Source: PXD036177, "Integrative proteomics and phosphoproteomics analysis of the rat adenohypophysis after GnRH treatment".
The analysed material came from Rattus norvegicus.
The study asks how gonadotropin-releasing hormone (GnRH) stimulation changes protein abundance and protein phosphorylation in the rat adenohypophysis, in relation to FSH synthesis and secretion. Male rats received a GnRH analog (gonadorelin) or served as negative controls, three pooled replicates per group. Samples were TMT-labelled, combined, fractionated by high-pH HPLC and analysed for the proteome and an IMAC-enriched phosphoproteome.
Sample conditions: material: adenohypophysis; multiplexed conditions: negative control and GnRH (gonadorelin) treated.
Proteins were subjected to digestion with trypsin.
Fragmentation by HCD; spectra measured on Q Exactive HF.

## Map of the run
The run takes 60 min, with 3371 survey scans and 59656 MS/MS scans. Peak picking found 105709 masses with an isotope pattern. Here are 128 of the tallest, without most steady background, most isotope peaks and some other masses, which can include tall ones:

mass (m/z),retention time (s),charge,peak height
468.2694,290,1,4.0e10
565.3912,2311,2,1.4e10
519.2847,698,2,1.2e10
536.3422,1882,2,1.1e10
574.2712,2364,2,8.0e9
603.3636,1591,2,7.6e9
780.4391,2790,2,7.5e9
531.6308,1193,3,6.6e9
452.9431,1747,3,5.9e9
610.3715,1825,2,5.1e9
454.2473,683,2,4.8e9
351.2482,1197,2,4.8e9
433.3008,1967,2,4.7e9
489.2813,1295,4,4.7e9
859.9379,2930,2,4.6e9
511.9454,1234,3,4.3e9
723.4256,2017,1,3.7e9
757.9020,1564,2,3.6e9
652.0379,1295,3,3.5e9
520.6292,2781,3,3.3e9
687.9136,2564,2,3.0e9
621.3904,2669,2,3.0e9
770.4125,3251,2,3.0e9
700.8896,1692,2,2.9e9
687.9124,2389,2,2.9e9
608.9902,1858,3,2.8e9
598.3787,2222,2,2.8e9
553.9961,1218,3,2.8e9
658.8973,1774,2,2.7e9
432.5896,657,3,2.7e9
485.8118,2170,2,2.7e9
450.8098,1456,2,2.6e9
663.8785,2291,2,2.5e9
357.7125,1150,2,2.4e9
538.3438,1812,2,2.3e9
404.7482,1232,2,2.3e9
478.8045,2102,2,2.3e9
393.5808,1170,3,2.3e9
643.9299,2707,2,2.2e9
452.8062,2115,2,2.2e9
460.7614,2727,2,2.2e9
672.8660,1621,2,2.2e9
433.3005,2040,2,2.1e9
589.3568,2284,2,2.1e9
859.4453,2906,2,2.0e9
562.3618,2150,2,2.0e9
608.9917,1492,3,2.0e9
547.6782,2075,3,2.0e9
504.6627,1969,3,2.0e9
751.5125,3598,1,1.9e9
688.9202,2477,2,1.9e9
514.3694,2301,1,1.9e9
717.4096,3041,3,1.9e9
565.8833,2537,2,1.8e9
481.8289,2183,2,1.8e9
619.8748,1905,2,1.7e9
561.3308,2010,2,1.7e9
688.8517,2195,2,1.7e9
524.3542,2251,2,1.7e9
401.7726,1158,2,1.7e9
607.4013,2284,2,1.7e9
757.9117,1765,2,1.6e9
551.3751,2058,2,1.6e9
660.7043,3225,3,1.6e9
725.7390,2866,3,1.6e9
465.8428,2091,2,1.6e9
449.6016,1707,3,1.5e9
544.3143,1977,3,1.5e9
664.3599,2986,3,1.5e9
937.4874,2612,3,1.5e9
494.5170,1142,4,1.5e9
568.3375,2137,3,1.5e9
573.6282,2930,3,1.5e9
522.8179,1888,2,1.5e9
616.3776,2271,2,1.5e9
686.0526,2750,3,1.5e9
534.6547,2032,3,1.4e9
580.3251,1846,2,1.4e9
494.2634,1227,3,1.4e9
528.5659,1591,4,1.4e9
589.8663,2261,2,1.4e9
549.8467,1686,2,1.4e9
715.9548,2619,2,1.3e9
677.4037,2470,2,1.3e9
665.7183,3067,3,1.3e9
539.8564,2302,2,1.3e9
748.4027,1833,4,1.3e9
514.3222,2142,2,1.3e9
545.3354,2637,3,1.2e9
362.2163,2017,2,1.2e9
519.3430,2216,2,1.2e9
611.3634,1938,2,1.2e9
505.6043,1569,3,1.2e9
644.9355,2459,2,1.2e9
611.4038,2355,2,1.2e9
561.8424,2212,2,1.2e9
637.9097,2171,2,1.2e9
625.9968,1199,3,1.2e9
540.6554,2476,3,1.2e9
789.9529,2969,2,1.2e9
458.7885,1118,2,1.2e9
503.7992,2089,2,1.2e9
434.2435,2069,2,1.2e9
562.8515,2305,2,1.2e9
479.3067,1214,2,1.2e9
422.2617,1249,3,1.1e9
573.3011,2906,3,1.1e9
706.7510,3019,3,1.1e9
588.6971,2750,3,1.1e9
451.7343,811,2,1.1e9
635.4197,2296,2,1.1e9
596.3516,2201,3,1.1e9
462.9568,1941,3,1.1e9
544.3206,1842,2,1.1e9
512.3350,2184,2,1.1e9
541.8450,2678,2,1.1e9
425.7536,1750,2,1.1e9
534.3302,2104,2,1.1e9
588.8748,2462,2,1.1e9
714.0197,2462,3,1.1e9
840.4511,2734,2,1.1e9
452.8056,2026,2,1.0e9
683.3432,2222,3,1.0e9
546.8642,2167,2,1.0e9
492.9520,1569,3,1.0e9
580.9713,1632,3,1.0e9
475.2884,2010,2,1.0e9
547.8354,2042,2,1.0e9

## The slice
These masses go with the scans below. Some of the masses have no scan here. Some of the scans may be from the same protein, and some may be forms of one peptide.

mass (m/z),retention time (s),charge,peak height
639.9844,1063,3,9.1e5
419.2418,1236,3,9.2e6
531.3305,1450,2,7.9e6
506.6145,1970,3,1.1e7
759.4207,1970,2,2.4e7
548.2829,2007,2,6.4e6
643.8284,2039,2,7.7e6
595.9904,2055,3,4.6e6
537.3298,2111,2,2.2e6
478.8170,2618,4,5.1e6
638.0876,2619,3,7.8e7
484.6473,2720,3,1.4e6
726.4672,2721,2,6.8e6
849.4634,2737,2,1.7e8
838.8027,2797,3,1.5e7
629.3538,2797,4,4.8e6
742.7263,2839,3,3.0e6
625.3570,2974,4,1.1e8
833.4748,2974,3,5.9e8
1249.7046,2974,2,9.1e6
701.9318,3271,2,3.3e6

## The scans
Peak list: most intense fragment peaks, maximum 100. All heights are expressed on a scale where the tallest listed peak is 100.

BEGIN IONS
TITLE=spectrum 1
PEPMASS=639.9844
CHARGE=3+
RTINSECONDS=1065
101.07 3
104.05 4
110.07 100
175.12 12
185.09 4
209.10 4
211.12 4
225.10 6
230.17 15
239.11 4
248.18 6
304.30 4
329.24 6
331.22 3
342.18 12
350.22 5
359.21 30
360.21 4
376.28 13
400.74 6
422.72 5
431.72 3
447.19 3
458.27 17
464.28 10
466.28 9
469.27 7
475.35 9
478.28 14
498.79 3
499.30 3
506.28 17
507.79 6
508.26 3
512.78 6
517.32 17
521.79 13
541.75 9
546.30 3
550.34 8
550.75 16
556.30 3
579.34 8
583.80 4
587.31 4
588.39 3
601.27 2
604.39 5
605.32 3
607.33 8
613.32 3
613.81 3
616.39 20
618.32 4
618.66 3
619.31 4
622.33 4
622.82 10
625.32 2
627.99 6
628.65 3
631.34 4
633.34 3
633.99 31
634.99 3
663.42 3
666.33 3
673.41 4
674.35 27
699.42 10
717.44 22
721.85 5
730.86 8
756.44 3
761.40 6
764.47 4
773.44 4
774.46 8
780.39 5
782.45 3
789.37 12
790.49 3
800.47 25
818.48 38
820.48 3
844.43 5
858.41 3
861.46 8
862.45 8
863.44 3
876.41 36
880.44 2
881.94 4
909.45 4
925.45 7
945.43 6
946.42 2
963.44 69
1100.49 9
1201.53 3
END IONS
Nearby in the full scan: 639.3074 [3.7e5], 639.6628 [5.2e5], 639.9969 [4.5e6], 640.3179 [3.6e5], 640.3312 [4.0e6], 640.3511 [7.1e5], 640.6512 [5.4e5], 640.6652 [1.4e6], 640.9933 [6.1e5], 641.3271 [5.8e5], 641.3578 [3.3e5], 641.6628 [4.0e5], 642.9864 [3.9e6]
Shortlist:
* (tmt)-AGTSSQTMPTNM(ox)PPPR - 85%
* (tmt)-AGTSSQTM(ox)PTNMPPPR - 5%
Same sequence; the site is what is uncertain.
Source protein: Mediator of RNA polymerase II transcription subunit 14 (Med14, D4A020)
Marked peaks (best match): 101.07 [imm(Q)], 104.05 [imm(M)], 175.12 [y1], 230.17 [intact tag], 466.28 [y4], 546.30 [b4], 613.32 [y5], 633.34 [b5], 761.40 [b6], 844.43 [b7-H2O], 861.46 [y8-CH4SO], 862.45 [b7], 925.45 [y8]
Probably co-isolated: (tmt)-VSTVTTHSSDSEVPSR, charge 3, m/z 640.00; its peaks: 458.27 [y4], 517.32 [b3], 616.39 [b4], 674.35 [y6], 717.44 [b5], 789.37 [y7], 818.48 [b6], 876.41 [y8], 963.44 [y9], 1100.49 [y10]

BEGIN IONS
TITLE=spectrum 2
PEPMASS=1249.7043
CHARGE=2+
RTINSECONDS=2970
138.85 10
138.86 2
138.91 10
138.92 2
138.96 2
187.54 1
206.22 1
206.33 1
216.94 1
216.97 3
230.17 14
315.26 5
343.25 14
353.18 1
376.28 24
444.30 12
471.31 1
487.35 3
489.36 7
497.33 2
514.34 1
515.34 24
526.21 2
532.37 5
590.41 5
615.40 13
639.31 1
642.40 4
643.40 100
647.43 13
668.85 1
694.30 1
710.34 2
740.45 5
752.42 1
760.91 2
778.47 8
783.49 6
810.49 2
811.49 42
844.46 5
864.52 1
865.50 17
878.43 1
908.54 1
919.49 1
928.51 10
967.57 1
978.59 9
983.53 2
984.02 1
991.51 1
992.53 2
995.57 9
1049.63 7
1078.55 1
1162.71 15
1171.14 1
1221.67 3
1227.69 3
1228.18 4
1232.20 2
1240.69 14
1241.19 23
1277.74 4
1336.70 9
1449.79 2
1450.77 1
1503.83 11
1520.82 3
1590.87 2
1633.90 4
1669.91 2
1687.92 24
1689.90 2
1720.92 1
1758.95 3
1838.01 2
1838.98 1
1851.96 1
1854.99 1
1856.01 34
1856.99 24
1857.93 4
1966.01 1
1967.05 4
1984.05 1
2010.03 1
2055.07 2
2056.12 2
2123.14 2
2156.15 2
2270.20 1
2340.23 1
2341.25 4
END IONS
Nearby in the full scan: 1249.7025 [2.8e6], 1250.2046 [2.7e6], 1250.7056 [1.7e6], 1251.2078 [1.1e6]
Shortlist:
* (tmt)-LTAQPAPSPEDLALSMGTIK(tmt) - 99%
Source protein: Alpha-1-inhibitor 3 (A1i3, P14046) (or a close relative)
Marked peaks: 230.17 [intact tag], 315.26 [a1], 343.25 [b1], 353.18 [int(PAPS)], 376.28 [y1], 444.30 [b2], 487.35 [a3], 489.36 [y2], 497.33 [b3-H2O], 515.34 [b3], 526.21 [int(PSPED)], 590.41 [y3], 615.40 [a4], 643.40 [b4], 647.43 [y4], 740.45 [b5], 752.42 [y12++], 778.47 [y5], 783.49 [a6], 811.49 [b6], 844.46 [y14++], 865.50 [y6], 908.54 [b7], 919.49 [y16-H2O++], 928.51 [y16++], 967.57 [a8], 978.59 [y7], 983.53 [y17-H2O++], 984.02 [y17-NH3++], 992.53 [y17++], 995.57 [b8], 1049.63 [y8], 1162.71 [y9], 1221.67 [b10], 1240.69 [precursor-H2O++], 1241.19 [precursor-NH3++], 1277.74 [y10], 1336.70 [b11], 1449.79 [b12], 1503.83 [y12], 1520.82 [b13], 1590.87 [y13], 1633.90 [b14], 1669.91 [y14-H2O], 1687.92 [y14], 1720.92 [b15], 1758.95 [y15], 1838.01 [y16-H2O], 1838.98 [y16-NH3], 1851.96 [b16], 1856.01 [y16], 1967.05 [y17-NH3], 1984.05 [y17], 2010.03 [b18], 2123.14 [b19], 2156.15 [y19]

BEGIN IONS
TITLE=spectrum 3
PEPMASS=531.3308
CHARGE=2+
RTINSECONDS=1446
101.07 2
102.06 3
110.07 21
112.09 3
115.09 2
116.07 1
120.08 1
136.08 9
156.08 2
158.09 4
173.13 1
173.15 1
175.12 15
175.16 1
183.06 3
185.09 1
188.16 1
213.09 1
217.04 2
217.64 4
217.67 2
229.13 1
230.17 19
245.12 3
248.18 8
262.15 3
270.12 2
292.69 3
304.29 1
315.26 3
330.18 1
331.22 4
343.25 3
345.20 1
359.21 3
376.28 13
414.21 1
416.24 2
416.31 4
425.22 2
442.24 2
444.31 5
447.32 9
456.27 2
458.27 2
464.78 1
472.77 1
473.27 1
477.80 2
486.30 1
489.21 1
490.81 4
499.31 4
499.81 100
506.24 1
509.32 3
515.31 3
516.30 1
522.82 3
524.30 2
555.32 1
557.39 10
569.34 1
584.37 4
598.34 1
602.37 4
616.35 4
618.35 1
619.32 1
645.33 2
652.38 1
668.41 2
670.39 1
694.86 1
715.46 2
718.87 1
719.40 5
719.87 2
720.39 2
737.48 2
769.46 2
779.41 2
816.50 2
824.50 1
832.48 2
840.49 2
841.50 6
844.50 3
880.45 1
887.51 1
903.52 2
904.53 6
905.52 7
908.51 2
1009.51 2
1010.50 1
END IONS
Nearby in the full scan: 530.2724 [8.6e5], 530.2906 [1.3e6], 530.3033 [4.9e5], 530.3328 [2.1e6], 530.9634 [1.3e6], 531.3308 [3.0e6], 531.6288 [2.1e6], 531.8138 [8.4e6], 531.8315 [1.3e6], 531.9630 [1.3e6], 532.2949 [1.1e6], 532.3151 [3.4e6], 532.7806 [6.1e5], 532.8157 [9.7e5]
Shortlist:
* (tmt)-ITGTITAR - 90%
Source protein: Sorting nexin 19 (Snx19, D3ZXB9)
Marked peaks: 112.09 [imm(R-NH3)], 158.09 [y1-NH3], 175.12 [y1], 229.13 [y2-NH3], 230.17 [intact tag], 315.26 [a1], 330.18 [y3-NH3], 343.25 [b1], 416.31 [a2], 444.31 [b2], 522.82 [precursor-NH3++], 602.37 [b4], 618.35 [y6], 715.46 [b5], 719.40 [y7], 816.50 [b6]
Probably co-isolated: (tmt)-DAVTYTEHAK(tmt), charge 3, m/z 531.63; its peaks: 376.28 [y1], 416.24 [b2], 447.32 [y2], 515.31 [b3], 584.37 [y3], 616.35 [b4], 779.41 [b5], 1009.51 [b7]

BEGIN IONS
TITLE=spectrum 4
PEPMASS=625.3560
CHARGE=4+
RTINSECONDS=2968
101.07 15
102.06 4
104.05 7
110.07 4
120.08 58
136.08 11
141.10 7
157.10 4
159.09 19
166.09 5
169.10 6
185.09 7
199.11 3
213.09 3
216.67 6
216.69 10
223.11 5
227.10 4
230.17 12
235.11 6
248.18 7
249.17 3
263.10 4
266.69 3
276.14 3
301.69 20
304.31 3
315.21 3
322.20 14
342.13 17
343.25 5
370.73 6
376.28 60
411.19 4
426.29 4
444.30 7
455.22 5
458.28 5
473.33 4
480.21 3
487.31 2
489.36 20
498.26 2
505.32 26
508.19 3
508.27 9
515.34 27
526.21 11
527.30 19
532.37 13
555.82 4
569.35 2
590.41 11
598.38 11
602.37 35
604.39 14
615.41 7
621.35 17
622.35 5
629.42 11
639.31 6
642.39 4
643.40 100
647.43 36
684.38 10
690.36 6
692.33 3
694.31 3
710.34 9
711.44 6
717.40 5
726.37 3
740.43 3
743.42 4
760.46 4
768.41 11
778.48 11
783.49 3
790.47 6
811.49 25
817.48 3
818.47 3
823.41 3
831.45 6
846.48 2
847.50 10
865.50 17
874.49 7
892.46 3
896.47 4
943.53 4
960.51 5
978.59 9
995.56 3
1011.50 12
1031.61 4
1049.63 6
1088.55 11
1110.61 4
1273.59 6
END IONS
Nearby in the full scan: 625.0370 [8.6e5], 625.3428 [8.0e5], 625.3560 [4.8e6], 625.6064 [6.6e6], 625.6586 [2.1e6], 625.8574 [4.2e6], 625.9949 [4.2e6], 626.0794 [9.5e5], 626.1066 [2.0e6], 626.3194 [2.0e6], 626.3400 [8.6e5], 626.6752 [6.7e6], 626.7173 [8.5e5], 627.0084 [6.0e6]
Same neutral mass as scan 2, in a different charge state and at about the same time. The peaks in common include scan 2's y1, y2, y3, y4, y5, y6, y7 and y8.
Shortlist:
* (tmt)-LTAQPAPSPEDLALSMGTIK(tmt) - 99%
Source protein: Alpha-1-inhibitor 3 (A1i3, P14046) (or a close relative)
Marked peaks: 101.07 [imm(Q)], 102.06 [imm(E)], 104.05 [imm(M)], 230.17 [intact tag], 315.21 [y4-H2O++], 342.13 [int(PED)], 343.25 [b1], 376.28 [y1], 411.19 [int(PSPE)], 426.29 [b2-H2O], 444.30 [b2], 455.22 [int(PEDL)], 489.36 [y2], 515.34 [b3], 590.41 [y3], 615.41 [a4], 629.42 [y4-H2O], 643.40 [b4], 647.43 [y4], 743.42 [y12-H2O++], 760.46 [y5-H2O], 778.48 [y5], 783.49 [a6], 811.49 [b6], 847.50 [y6-H2O], 865.50 [y6], 978.59 [y7], 995.56 [b8], 1031.61 [y8-H2O], 1049.63 [y8]
Probably co-isolated: (tmt)-YDIFQDFDPEK(tmt), charge 3, m/z 625.66; its peaks: 505.32 [y2], 602.37 [y3], 717.40 [y4], 768.41 [b4], 896.47 [b5], 1011.50 [b6], 1273.59 [b8]

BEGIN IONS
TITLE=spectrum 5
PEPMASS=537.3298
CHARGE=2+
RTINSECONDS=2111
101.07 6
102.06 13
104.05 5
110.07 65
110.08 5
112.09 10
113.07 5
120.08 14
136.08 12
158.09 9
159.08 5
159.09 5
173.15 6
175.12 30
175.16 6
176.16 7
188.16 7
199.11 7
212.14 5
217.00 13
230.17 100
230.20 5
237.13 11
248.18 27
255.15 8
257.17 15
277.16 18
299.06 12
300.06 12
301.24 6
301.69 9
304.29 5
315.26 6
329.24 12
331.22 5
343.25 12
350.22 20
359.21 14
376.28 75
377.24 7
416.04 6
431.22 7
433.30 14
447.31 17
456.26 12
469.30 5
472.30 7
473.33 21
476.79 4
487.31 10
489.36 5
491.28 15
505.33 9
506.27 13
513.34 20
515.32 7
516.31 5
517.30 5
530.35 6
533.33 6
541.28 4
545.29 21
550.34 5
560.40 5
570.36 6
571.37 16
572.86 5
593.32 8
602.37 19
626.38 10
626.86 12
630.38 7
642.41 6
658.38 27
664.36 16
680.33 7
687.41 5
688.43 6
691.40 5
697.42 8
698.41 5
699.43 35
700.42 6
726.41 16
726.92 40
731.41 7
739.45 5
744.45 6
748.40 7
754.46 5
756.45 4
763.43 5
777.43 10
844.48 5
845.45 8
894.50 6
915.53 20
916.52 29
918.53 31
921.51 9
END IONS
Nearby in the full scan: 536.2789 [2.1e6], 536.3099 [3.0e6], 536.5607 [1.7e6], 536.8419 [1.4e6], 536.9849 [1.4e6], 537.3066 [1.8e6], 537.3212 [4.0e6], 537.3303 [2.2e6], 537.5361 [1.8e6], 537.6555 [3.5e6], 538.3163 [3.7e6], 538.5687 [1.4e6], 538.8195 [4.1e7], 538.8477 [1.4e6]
Shortlist:
* (tmt)-IEVQSIR - 50%
* (tmt)-LEVTVQR - 5%
* something else - 45%
The fragments do not clearly separate these candidates.
Source protein: Cholesterol side-chain cleavage enzyme, mitochondrial (Cyp11a1, P14137), if the peptide is right
Marked peaks (best match): 101.07 [imm(Q)], 102.06 [imm(E)], 112.09 [imm(R-NH3)], 158.09 [y1-NH3], 175.12 [y1], 230.17 [intact tag], 301.69 [y5++], 315.26 [a1], 343.25 [b1], 472.30 [b2], 571.37 [b3], 602.37 [y5], 699.43 [b4], 731.41 [y6]

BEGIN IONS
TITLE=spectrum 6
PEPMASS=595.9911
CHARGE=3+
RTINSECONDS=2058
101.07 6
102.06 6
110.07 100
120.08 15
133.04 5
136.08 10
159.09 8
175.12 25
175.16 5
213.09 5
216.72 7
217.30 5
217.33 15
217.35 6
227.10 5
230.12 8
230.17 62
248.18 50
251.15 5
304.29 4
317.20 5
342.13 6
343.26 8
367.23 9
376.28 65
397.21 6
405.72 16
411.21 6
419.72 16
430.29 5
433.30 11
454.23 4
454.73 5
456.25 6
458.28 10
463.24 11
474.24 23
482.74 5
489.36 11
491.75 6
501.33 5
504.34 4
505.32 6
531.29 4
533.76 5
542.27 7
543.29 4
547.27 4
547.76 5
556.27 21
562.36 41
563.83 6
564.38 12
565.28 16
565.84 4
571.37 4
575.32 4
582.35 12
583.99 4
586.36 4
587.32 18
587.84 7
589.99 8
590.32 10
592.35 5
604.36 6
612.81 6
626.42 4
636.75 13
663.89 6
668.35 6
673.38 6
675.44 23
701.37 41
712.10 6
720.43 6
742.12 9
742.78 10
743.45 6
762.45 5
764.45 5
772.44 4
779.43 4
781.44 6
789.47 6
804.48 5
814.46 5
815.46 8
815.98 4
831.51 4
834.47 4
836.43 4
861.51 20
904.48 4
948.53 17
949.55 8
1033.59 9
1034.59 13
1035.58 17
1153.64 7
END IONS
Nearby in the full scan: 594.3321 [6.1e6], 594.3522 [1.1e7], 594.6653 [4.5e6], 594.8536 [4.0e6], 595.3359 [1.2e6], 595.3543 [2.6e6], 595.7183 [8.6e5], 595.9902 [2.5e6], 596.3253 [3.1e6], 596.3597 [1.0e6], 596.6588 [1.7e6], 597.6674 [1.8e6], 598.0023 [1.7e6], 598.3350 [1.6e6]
Shortlist:
* (tmt)-LN(deam)ENHSGELWK(tmt) - 99%
Source protein: Scaffold protein ILK (Ilk, Q99J82)
Marked peaks: 102.06 [imm(E)], 110.07 [imm(H)], 159.09 [imm(W)], 230.17 [intact tag], 343.26 [b1], 376.28 [y1], 411.21 [b5-NH3++], 419.72 [b5++], 430.29 [a2], 454.23 [b6-H2O++], 458.28 [b2], 463.24 [b6++], 482.74 [b7-H2O++], 491.75 [b7++], 543.29 [y7++], 547.27 [b8-H2O++], 547.76 [b8-NH3++], 556.27 [b8++], 562.36 [y2], 587.32 [b3], 589.99 [precursor-H2O+++], 590.32 [precursor-NH3+++], 612.81 [b9++], 675.44 [y3], 701.37 [b4], 804.48 [y4], 861.51 [y5], 948.53 [y6]

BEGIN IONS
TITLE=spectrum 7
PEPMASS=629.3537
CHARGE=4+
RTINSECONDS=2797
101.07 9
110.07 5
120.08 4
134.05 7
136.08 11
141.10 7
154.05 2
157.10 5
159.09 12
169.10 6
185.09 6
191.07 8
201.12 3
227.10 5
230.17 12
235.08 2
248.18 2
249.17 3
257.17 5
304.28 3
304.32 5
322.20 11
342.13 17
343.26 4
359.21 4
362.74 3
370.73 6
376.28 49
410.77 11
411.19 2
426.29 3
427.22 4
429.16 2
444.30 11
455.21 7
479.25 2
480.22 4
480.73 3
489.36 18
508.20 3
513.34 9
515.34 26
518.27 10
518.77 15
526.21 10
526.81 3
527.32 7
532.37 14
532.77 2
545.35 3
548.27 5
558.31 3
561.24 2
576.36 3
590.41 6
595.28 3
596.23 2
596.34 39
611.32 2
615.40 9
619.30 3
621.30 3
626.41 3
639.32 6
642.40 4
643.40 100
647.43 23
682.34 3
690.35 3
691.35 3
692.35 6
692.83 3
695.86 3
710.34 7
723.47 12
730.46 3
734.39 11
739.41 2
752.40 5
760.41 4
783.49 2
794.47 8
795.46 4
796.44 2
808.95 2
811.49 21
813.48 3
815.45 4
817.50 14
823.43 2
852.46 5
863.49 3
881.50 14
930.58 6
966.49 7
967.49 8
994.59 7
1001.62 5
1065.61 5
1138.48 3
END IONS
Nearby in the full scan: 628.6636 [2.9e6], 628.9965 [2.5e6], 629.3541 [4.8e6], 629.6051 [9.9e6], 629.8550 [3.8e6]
Compared with scan 4, this peptide measures about 15.99 Da heavier. The peaks in common include scan 4's b2, b3, b4, b6, y1, y2, y3 and y4. Moved by the same mass: scan 4's y5 to 794.47, y6 to 881.50, y7 to 994.59, y8 to 1065.61.
Shortlist:
* (tmt)-LTAQPAPSPEDLALSM(ox)GTIK(tmt) - 99%
Source protein: Alpha-1-inhibitor 3 (A1i3, P14046) (or a close relative)
Marked peaks: 101.07 [imm(Q)], 230.17 [intact tag], 342.13 [int(PED)], 343.26 [b1], 376.28 [y1], 411.19 [int(PSPE)], 426.29 [b2-H2O], 444.30 [b2], 455.21 [int(PEDL)], 489.36 [y2], 515.34 [b3], 526.21 [int(PSPED)], 590.41 [y3], 615.40 [a4], 643.40 [b4], 647.43 [y4], 760.41 [y12++], 794.47 [y5], 811.49 [b6], 817.50 [y6-CH4SO], 852.46 [y14++], 863.49 [y6-H2O], 881.50 [y6], 994.59 [y7], 1001.62 [y8-CH4SO], 1065.61 [y8]

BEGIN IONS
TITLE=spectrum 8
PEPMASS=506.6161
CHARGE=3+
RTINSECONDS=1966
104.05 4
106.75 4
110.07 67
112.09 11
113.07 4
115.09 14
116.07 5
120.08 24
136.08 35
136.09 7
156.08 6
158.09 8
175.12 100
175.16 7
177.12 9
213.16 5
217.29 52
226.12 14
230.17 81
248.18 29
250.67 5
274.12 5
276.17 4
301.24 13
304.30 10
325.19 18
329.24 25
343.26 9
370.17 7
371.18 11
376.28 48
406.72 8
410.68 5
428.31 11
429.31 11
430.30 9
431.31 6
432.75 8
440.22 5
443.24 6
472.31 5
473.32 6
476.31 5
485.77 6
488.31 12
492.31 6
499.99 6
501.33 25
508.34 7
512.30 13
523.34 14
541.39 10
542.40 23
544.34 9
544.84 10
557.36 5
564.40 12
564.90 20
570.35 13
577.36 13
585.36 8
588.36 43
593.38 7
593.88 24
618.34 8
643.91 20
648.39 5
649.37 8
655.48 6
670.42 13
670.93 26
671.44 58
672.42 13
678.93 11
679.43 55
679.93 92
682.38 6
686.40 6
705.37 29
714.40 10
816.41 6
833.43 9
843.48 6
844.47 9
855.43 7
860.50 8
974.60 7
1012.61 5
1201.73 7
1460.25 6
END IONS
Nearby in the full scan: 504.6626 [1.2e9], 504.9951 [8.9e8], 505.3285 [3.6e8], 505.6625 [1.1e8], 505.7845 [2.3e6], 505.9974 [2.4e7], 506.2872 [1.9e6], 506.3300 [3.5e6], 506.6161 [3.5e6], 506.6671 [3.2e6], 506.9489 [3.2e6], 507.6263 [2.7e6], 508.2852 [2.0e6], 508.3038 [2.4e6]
Shortlist:
* (tmt)-VTASPQSLC(cam)GLR - 99%
Source protein: Alpha-1-inhibitor 3 (A1i3, P14046) (or a close relative)
Marked peaks: 112.09 [imm(R-NH3)], 158.09 [y1-NH3], 175.12 [y1], 230.17 [intact tag], 301.24 [a1], 329.24 [b1], 473.32 [a3], 501.33 [b3], 570.35 [b4-H2O], 588.36 [b4], 618.34 [y5], 705.37 [y6], 816.41 [y7-NH3], 833.43 [y7]

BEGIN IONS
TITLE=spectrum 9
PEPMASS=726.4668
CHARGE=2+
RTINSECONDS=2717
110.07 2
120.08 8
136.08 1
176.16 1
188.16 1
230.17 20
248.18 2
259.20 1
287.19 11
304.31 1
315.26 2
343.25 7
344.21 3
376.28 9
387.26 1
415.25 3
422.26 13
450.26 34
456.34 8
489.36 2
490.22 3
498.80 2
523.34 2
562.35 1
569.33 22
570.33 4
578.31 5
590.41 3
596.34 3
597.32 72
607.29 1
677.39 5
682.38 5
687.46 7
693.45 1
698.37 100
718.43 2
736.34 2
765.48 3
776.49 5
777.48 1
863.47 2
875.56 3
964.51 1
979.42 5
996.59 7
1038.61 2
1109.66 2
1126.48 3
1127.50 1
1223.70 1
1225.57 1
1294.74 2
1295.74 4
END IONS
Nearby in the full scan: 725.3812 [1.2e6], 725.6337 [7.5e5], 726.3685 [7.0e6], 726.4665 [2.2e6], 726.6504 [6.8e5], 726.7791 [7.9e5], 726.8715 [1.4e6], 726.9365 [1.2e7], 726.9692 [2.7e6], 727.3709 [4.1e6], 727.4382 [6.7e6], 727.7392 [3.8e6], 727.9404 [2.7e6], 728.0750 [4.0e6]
Shortlist:
* (tmt)-IIPPDPITK(tmt) - 90%
Source protein: Mediator of RNA polymerase II transcription subunit 14 (Med14, D4A020)
Marked peaks: 230.17 [intact tag], 315.26 [a1], 343.25 [b1], 376.28 [y1], 456.34 [b2], 498.80 [y7++], 590.41 [y3], 687.46 [y4], 765.48 [b5], 996.59 [y7]

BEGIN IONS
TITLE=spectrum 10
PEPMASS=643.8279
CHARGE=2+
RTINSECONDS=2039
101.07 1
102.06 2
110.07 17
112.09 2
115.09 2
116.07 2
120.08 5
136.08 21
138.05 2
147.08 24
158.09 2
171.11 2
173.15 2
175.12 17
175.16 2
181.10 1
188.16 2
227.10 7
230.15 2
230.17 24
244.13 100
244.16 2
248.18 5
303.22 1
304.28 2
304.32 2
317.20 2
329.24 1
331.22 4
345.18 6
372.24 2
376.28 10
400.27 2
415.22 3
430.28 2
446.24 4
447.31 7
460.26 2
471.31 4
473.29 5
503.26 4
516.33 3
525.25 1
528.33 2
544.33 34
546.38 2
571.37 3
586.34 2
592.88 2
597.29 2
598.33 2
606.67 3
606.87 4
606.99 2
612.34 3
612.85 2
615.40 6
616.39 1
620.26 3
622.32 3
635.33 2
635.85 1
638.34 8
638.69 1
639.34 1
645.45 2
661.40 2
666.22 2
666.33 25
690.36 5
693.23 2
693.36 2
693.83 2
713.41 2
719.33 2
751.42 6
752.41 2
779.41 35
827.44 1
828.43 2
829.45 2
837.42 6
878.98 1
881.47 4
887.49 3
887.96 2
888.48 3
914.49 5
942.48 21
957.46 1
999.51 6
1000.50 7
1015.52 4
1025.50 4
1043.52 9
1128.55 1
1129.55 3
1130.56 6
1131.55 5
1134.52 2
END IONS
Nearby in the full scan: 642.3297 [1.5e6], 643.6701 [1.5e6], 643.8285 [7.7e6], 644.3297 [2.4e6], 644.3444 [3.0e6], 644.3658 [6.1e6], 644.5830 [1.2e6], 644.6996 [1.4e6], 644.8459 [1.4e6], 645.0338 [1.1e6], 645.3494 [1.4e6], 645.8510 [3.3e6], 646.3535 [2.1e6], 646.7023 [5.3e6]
Shortlist:
* (tmt)-SEGYLYTPQ - 99%
Source protein: Alpha-1-inhibitor 3 (A1i3, P14046) (or a close relative)
Marked peaks: 101.07 [imm(Q)], 102.06 [imm(E)], 136.08 [imm(Y)], 147.08 [y1], 227.10 [y2-NH3], 230.17 [intact tag], 244.13 [y2], 317.20 [b1], 345.18 [y3], 446.24 [b2], 503.26 [b3], 638.34 [a4], 666.33 [b4], 751.42 [a5], 779.41 [b5], 942.48 [b6], 1043.52 [b7]

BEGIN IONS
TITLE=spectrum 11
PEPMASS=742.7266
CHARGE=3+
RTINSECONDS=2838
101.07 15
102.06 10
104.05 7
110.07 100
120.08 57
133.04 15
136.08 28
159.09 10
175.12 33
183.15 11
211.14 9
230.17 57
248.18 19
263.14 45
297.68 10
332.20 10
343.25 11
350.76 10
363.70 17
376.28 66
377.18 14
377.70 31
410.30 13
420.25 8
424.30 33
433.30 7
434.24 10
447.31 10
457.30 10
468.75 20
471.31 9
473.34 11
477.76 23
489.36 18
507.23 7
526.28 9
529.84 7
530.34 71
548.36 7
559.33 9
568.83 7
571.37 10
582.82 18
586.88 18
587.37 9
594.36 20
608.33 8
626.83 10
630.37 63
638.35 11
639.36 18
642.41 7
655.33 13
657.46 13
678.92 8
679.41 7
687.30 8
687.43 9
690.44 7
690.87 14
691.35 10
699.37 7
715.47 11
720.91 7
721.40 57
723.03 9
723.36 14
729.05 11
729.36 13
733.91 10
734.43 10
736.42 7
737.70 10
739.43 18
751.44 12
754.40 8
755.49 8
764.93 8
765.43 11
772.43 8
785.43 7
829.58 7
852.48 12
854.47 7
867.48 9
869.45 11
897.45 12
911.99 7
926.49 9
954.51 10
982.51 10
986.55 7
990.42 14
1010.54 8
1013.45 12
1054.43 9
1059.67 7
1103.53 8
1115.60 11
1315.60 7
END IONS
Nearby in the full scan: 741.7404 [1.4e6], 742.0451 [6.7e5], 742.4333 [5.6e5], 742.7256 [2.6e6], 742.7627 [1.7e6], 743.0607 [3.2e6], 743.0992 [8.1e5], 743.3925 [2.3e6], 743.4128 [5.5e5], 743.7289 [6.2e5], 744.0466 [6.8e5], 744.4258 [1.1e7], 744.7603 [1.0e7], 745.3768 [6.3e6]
Shortlist:
* (tmt)-K(tmt)LFPDLPFGNM(ox)DSDR - 90%
Source protein: Sorting nexin 19 (Snx19, D3ZXB9)
Marked peaks: 104.05 [imm(M)], 120.08 [imm(F)], 175.12 [y1], 230.17 [intact tag], 350.76 [b2++], 424.30 [b3++], 530.34 [b5++], 586.88 [b6++], 721.40 [precursor-CH4SO+++], 1054.43 [y9], 1059.67 [b5], 1315.60 [y12-CH4SO]
Probably co-isolated: (tmt)-GFGFITFTNPEHASDAMR, charge 3, m/z 743.03; its peaks: 638.35 [b4], 751.44 [b5], 852.48 [b6], 1013.45 [y9]

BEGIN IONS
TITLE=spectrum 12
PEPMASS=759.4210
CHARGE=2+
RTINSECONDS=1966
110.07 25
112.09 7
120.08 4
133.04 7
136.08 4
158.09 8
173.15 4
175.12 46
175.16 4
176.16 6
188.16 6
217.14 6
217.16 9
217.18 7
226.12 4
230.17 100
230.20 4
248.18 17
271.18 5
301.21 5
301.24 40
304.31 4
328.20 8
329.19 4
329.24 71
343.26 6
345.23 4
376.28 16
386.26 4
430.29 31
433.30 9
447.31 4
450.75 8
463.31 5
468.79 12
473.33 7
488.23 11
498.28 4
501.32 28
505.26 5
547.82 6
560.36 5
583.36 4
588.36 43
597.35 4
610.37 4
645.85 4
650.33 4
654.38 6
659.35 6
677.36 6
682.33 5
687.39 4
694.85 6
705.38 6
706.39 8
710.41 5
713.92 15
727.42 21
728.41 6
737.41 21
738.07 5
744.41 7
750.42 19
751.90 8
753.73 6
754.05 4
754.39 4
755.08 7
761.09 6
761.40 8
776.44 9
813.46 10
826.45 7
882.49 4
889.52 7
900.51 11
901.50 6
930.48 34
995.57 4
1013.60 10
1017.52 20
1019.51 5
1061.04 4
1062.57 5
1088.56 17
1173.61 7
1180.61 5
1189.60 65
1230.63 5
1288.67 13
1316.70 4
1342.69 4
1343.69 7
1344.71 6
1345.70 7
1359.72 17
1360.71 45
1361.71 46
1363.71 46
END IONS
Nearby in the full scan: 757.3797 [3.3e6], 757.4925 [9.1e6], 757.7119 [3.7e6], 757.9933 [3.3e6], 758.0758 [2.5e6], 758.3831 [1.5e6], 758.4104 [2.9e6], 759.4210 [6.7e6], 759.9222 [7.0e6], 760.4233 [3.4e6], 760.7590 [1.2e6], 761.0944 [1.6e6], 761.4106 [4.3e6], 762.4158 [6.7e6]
Same neutral mass as scan 8, in a different charge state and at about the same time. Shared peaks include scan 8's b1, b3, b4, y1 and y6.
Shortlist:
* (tmt)-VTASPQSLC(cam)GLR - 99%
Source protein: Alpha-1-inhibitor 3 (A1i3, P14046) (or a close relative)
Marked peaks: 112.09 [imm(R-NH3)], 133.04 [imm(C(cam))], 158.09 [y1-NH3], 175.12 [y1], 226.12 [int(PQ)], 230.17 [intact tag], 271.18 [y2-NH3], 301.24 [a1], 328.20 [y3-NH3], 329.24 [b1], 345.23 [y3], 430.29 [b2], 473.33 [a3], 488.23 [y4-NH3], 501.32 [b3], 505.26 [y4], 560.36 [a4], 588.36 [b4], 705.38 [y6], 750.42 [precursor-H2O++], 813.46 [b6], 882.49 [b7-H2O], 900.51 [b7], 930.48 [y8], 995.57 [b8-H2O], 1013.60 [b8], 1017.52 [y9], 1088.56 [y10], 1173.61 [b9], 1189.60 [y11], 1230.63 [b10]
Probably co-isolated: (tmt)-EGATVYATGTHALVEDGK(tmt), charge 3, m/z 759.74; its peaks: 376.28 [y1], 433.30 [y2], 677.36 [y4], 687.39 [b5], 776.44 [y5], 889.52 [y6], 1180.61 [b10]

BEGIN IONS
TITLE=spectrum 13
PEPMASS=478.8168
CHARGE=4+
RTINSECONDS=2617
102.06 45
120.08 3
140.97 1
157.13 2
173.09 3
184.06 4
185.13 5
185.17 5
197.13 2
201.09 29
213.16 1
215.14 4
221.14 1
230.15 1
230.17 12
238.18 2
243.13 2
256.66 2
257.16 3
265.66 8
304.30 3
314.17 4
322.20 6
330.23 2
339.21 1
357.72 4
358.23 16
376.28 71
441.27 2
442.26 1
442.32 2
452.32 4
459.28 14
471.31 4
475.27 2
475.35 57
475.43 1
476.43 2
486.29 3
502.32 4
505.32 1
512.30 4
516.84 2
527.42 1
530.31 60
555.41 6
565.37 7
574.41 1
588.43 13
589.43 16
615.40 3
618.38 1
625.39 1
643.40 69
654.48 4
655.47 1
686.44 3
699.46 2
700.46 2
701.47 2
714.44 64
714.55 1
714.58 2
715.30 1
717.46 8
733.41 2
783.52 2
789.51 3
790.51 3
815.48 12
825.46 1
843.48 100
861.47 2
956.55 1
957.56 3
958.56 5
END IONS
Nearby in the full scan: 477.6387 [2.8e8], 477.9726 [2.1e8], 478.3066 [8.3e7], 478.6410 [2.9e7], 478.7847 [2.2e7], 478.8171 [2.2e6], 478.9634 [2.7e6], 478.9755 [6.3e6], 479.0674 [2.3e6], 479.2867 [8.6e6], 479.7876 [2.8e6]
Shortlist:
* (tmt)-VLIVEPEGIK(tmt)K(tmt) - 90%
Source protein: Alpha-1-inhibitor 3 (A1i3, P14046) (or a close relative)
Marked peaks: 102.06 [imm(E)], 230.17 [intact tag], 376.28 [y1], 442.32 [b2], 452.32 [y4++], 516.84 [y5++], 527.42 [a3], 555.41 [b3], 565.37 [y6++], 654.48 [b4], 783.52 [b5]
Probably co-isolated: (tmt)-QTALAELVK(tmt), charge 3, m/z 477.64; its peaks: 459.28 [b2], 475.35 [y2], 530.31 [b3], 588.43 [y3], 643.40 [b4], 714.44 [b5], 843.48 [b6]

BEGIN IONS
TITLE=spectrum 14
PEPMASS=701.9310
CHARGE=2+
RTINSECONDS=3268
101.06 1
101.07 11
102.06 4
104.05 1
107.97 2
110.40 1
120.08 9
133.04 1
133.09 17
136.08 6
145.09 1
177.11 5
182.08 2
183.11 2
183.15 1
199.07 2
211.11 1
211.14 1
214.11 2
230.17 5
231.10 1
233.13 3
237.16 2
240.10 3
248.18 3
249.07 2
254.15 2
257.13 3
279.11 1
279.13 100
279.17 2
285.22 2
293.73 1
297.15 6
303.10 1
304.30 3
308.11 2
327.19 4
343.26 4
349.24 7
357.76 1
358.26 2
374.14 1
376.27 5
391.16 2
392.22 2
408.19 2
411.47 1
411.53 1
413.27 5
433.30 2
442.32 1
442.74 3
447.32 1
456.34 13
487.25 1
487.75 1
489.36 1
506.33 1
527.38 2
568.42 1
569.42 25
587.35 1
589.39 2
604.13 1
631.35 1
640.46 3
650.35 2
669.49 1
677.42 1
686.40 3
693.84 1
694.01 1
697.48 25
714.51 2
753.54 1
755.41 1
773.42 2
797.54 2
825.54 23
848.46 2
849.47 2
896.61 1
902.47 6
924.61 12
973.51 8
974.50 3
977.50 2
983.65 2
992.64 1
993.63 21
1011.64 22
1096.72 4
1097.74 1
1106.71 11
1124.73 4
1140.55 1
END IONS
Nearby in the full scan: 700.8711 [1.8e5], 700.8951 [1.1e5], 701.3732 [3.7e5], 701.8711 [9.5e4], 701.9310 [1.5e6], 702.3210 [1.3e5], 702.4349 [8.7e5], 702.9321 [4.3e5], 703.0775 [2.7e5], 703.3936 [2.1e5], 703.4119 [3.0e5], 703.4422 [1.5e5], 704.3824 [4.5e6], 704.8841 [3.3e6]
Shortlist:
* (tmt)-LLLQQVSLPY - 99%
Source protein: Alpha-1-inhibitor 3 (A1i3, P14046)
Marked peaks: 101.07 [imm(Q)], 136.08 [imm(Y)], 182.08 [y1], 183.15 [int(LP-CO)], 211.14 [int(LP)], 230.17 [intact tag], 257.13 [int(QQ)], 279.13 [y2], 343.26 [b1], 392.22 [y3], 456.34 [b2], 569.42 [b3], 669.49 [a4], 697.48 [b4], 825.54 [b5], 896.61 [a6], 924.61 [b6], 983.65 [a7], 993.63 [b7-H2O], 1011.64 [b7], 1096.72 [a8], 1106.71 [b8-H2O], 1124.73 [b8]

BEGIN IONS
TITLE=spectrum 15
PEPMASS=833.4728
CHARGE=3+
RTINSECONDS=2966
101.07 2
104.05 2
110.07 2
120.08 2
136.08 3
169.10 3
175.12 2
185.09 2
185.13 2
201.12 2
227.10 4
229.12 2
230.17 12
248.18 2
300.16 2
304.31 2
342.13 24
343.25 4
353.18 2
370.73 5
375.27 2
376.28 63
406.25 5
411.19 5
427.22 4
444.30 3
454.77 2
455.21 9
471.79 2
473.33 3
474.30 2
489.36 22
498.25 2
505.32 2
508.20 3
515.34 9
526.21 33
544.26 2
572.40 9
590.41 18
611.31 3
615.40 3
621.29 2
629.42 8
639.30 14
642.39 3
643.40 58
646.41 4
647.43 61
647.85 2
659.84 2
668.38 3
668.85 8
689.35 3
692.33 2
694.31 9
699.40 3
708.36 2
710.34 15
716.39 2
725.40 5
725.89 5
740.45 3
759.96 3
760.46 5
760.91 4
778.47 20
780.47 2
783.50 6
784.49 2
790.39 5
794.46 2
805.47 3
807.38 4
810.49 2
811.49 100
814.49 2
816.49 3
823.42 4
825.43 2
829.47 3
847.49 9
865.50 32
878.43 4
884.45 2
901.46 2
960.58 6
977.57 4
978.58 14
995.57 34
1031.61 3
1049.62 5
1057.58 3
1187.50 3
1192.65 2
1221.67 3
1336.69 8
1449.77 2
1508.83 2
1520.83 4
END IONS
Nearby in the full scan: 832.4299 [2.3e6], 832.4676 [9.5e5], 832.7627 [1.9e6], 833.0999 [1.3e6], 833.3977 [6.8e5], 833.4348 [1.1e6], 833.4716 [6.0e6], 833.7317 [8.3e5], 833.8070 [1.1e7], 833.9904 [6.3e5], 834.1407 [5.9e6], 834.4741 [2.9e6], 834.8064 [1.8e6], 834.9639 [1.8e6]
Same neutral mass as scan 4, at another charge and at about the same time. Recurring here: that scan's y1, y2, y3, y4, y5, y6, y7 and y8.
Shortlist:
* (tmt)-LTAQPAPSPEDLALSMGTIK(tmt) - 99%
Source protein: Alpha-1-inhibitor 3 (A1i3, P14046) (or a close relative)
Marked peaks: 101.07 [imm(Q)], 104.05 [imm(M)], 169.10 [int(PA)], 185.09 [int(PS)], 185.13 [int(LA)], 201.12 [int(LS)], 227.10 [int(PE)], 229.12 [int(DL)], 230.17 [intact tag], 300.16 [int(DLA)], 342.13 [int(PED)], 343.25 [b1], 353.18 [int(PAPS)], 376.28 [y1], 411.19 [int(PSPE)], 444.30 [b2], 455.21 [int(PEDL)], 489.36 [y2], 515.34 [b3], 526.21 [int(PSPED)], 572.40 [y3-H2O], 590.41 [y3], 615.40 [a4], 629.42 [y4-H2O], 639.30 [int(PSPEDL)], 643.40 [b4], 647.43 [y4], 740.45 [b5], 760.46 [y5-H2O], 778.47 [y5], 794.46 [b6-NH3], 811.49 [b6], 847.49 [y6-H2O], 865.50 [y6], 960.58 [y7-H2O], 977.57 [b8-H2O], 978.58 [y7], 995.57 [b8], 1031.61 [y8-H2O], 1049.62 [y8], 1221.67 [b10], 1336.69 [b11], 1520.83 [b13]

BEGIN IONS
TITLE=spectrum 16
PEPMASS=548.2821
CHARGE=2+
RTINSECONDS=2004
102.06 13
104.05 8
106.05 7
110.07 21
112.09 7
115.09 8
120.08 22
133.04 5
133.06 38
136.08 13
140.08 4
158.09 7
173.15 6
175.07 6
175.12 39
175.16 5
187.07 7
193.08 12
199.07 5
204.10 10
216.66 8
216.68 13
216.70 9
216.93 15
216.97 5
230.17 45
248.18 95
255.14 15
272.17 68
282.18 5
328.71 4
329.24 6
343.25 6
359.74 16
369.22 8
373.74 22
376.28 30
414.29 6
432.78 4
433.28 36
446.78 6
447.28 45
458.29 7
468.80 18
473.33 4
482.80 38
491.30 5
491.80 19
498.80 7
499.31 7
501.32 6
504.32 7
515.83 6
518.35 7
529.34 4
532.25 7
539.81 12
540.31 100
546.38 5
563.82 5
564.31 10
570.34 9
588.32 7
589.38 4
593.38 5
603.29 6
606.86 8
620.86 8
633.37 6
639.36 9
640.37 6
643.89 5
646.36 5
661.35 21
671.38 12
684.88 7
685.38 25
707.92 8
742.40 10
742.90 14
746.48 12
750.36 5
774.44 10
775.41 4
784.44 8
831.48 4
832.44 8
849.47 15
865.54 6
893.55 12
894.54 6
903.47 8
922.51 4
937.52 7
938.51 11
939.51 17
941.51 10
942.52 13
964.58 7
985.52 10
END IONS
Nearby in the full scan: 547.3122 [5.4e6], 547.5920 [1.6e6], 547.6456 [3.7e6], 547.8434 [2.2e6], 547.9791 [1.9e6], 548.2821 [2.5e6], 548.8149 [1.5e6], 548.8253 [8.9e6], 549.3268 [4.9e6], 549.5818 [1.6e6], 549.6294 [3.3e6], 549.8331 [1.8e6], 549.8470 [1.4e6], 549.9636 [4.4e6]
Shortlist:
* (tmt)-ALSC(cam)LESS - 65%
* something else - 35%
Source protein: Alpha-1-inhibitor 3 (A1i3, P14046), if the peptide is right
Marked peaks: 102.06 [imm(E)], 106.05 [y1], 133.04 [imm(C(cam))], 175.07 [y2-H2O], 193.08 [y2], 230.17 [intact tag], 414.29 [b2], 473.33 [a3], 501.32 [b3], 661.35 [b4], 774.44 [b5], 903.47 [b6]

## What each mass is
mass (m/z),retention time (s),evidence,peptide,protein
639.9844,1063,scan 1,(tmt)-AGTSSQTMPTNM(ox)PPPR (site uncertain),Med14
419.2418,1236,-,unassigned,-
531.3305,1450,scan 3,(tmt)-ITGTITAR,Snx19
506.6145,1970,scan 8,(tmt)-VTASPQSLC(cam)GLR,A1i3 (or a close relative)
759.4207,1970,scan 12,(tmt)-VTASPQSLC(cam)GLR,A1i3 (or a close relative)
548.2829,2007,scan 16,(tmt)-ALSC(cam)LESS (uncertain),"A1i3, if the peptide is right"
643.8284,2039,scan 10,(tmt)-SEGYLYTPQ,A1i3 (or a close relative)
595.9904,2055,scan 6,(tmt)-LN(deam)ENHSGELWK(tmt),Ilk
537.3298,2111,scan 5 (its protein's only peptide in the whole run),(tmt)-IEVQSIR (only a guess),"Cyp11a1, if the peptide is right (rests on one peptide)"
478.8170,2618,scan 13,(tmt)-VLIVEPEGIK(tmt)K(tmt),A1i3 (or a close relative)
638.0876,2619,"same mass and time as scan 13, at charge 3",(tmt)-VLIVEPEGIK(tmt)K(tmt),A1i3 (or a close relative)
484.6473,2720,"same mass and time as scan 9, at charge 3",(tmt)-IIPPDPITK(tmt),Med14
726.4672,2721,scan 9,(tmt)-IIPPDPITK(tmt),Med14
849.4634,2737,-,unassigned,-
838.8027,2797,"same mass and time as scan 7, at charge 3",(tmt)-LTAQPAPSPEDLALSM(ox)GTIK(tmt),A1i3 (or a close relative)
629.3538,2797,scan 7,(tmt)-LTAQPAPSPEDLALSM(ox)GTIK(tmt),A1i3 (or a close relative)
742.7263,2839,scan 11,(tmt)-K(tmt)LFPDLPFGNM(ox)DSDR,Snx19
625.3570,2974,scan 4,(tmt)-LTAQPAPSPEDLALSMGTIK(tmt),A1i3 (or a close relative)
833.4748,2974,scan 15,(tmt)-LTAQPAPSPEDLALSMGTIK(tmt),A1i3 (or a close relative)
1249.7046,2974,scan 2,(tmt)-LTAQPAPSPEDLALSMGTIK(tmt),A1i3 (or a close relative)
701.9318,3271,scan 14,(tmt)-LLLQQVSLPY,A1i3

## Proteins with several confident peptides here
- Scans 1 and 9: 2 peptides of Mediator of RNA polymerase II transcription subunit 14 (Med14, D4A020). These scans cover residues 183-191 and 1152-1167 of its 1459 residues.
- Scans 2, 4, 7, 8, 10, 12, 13, 14 and 15: 5 peptides of Alpha-1-inhibitor 3 (A1i3, P14046). These scans cover residues 587-598, 905-915, 1195-1203, 1220-1239 and 1301-1310 of its 1477 residues. 4 of the peptides could also come from a close relative. Scan 16 may belong here too.
- Scans 3 and 11: 2 peptides of Sorting nexin 19 (Snx19, D3ZXB9). These scans cover residues 540-547 and 616-630 of its 997 residues.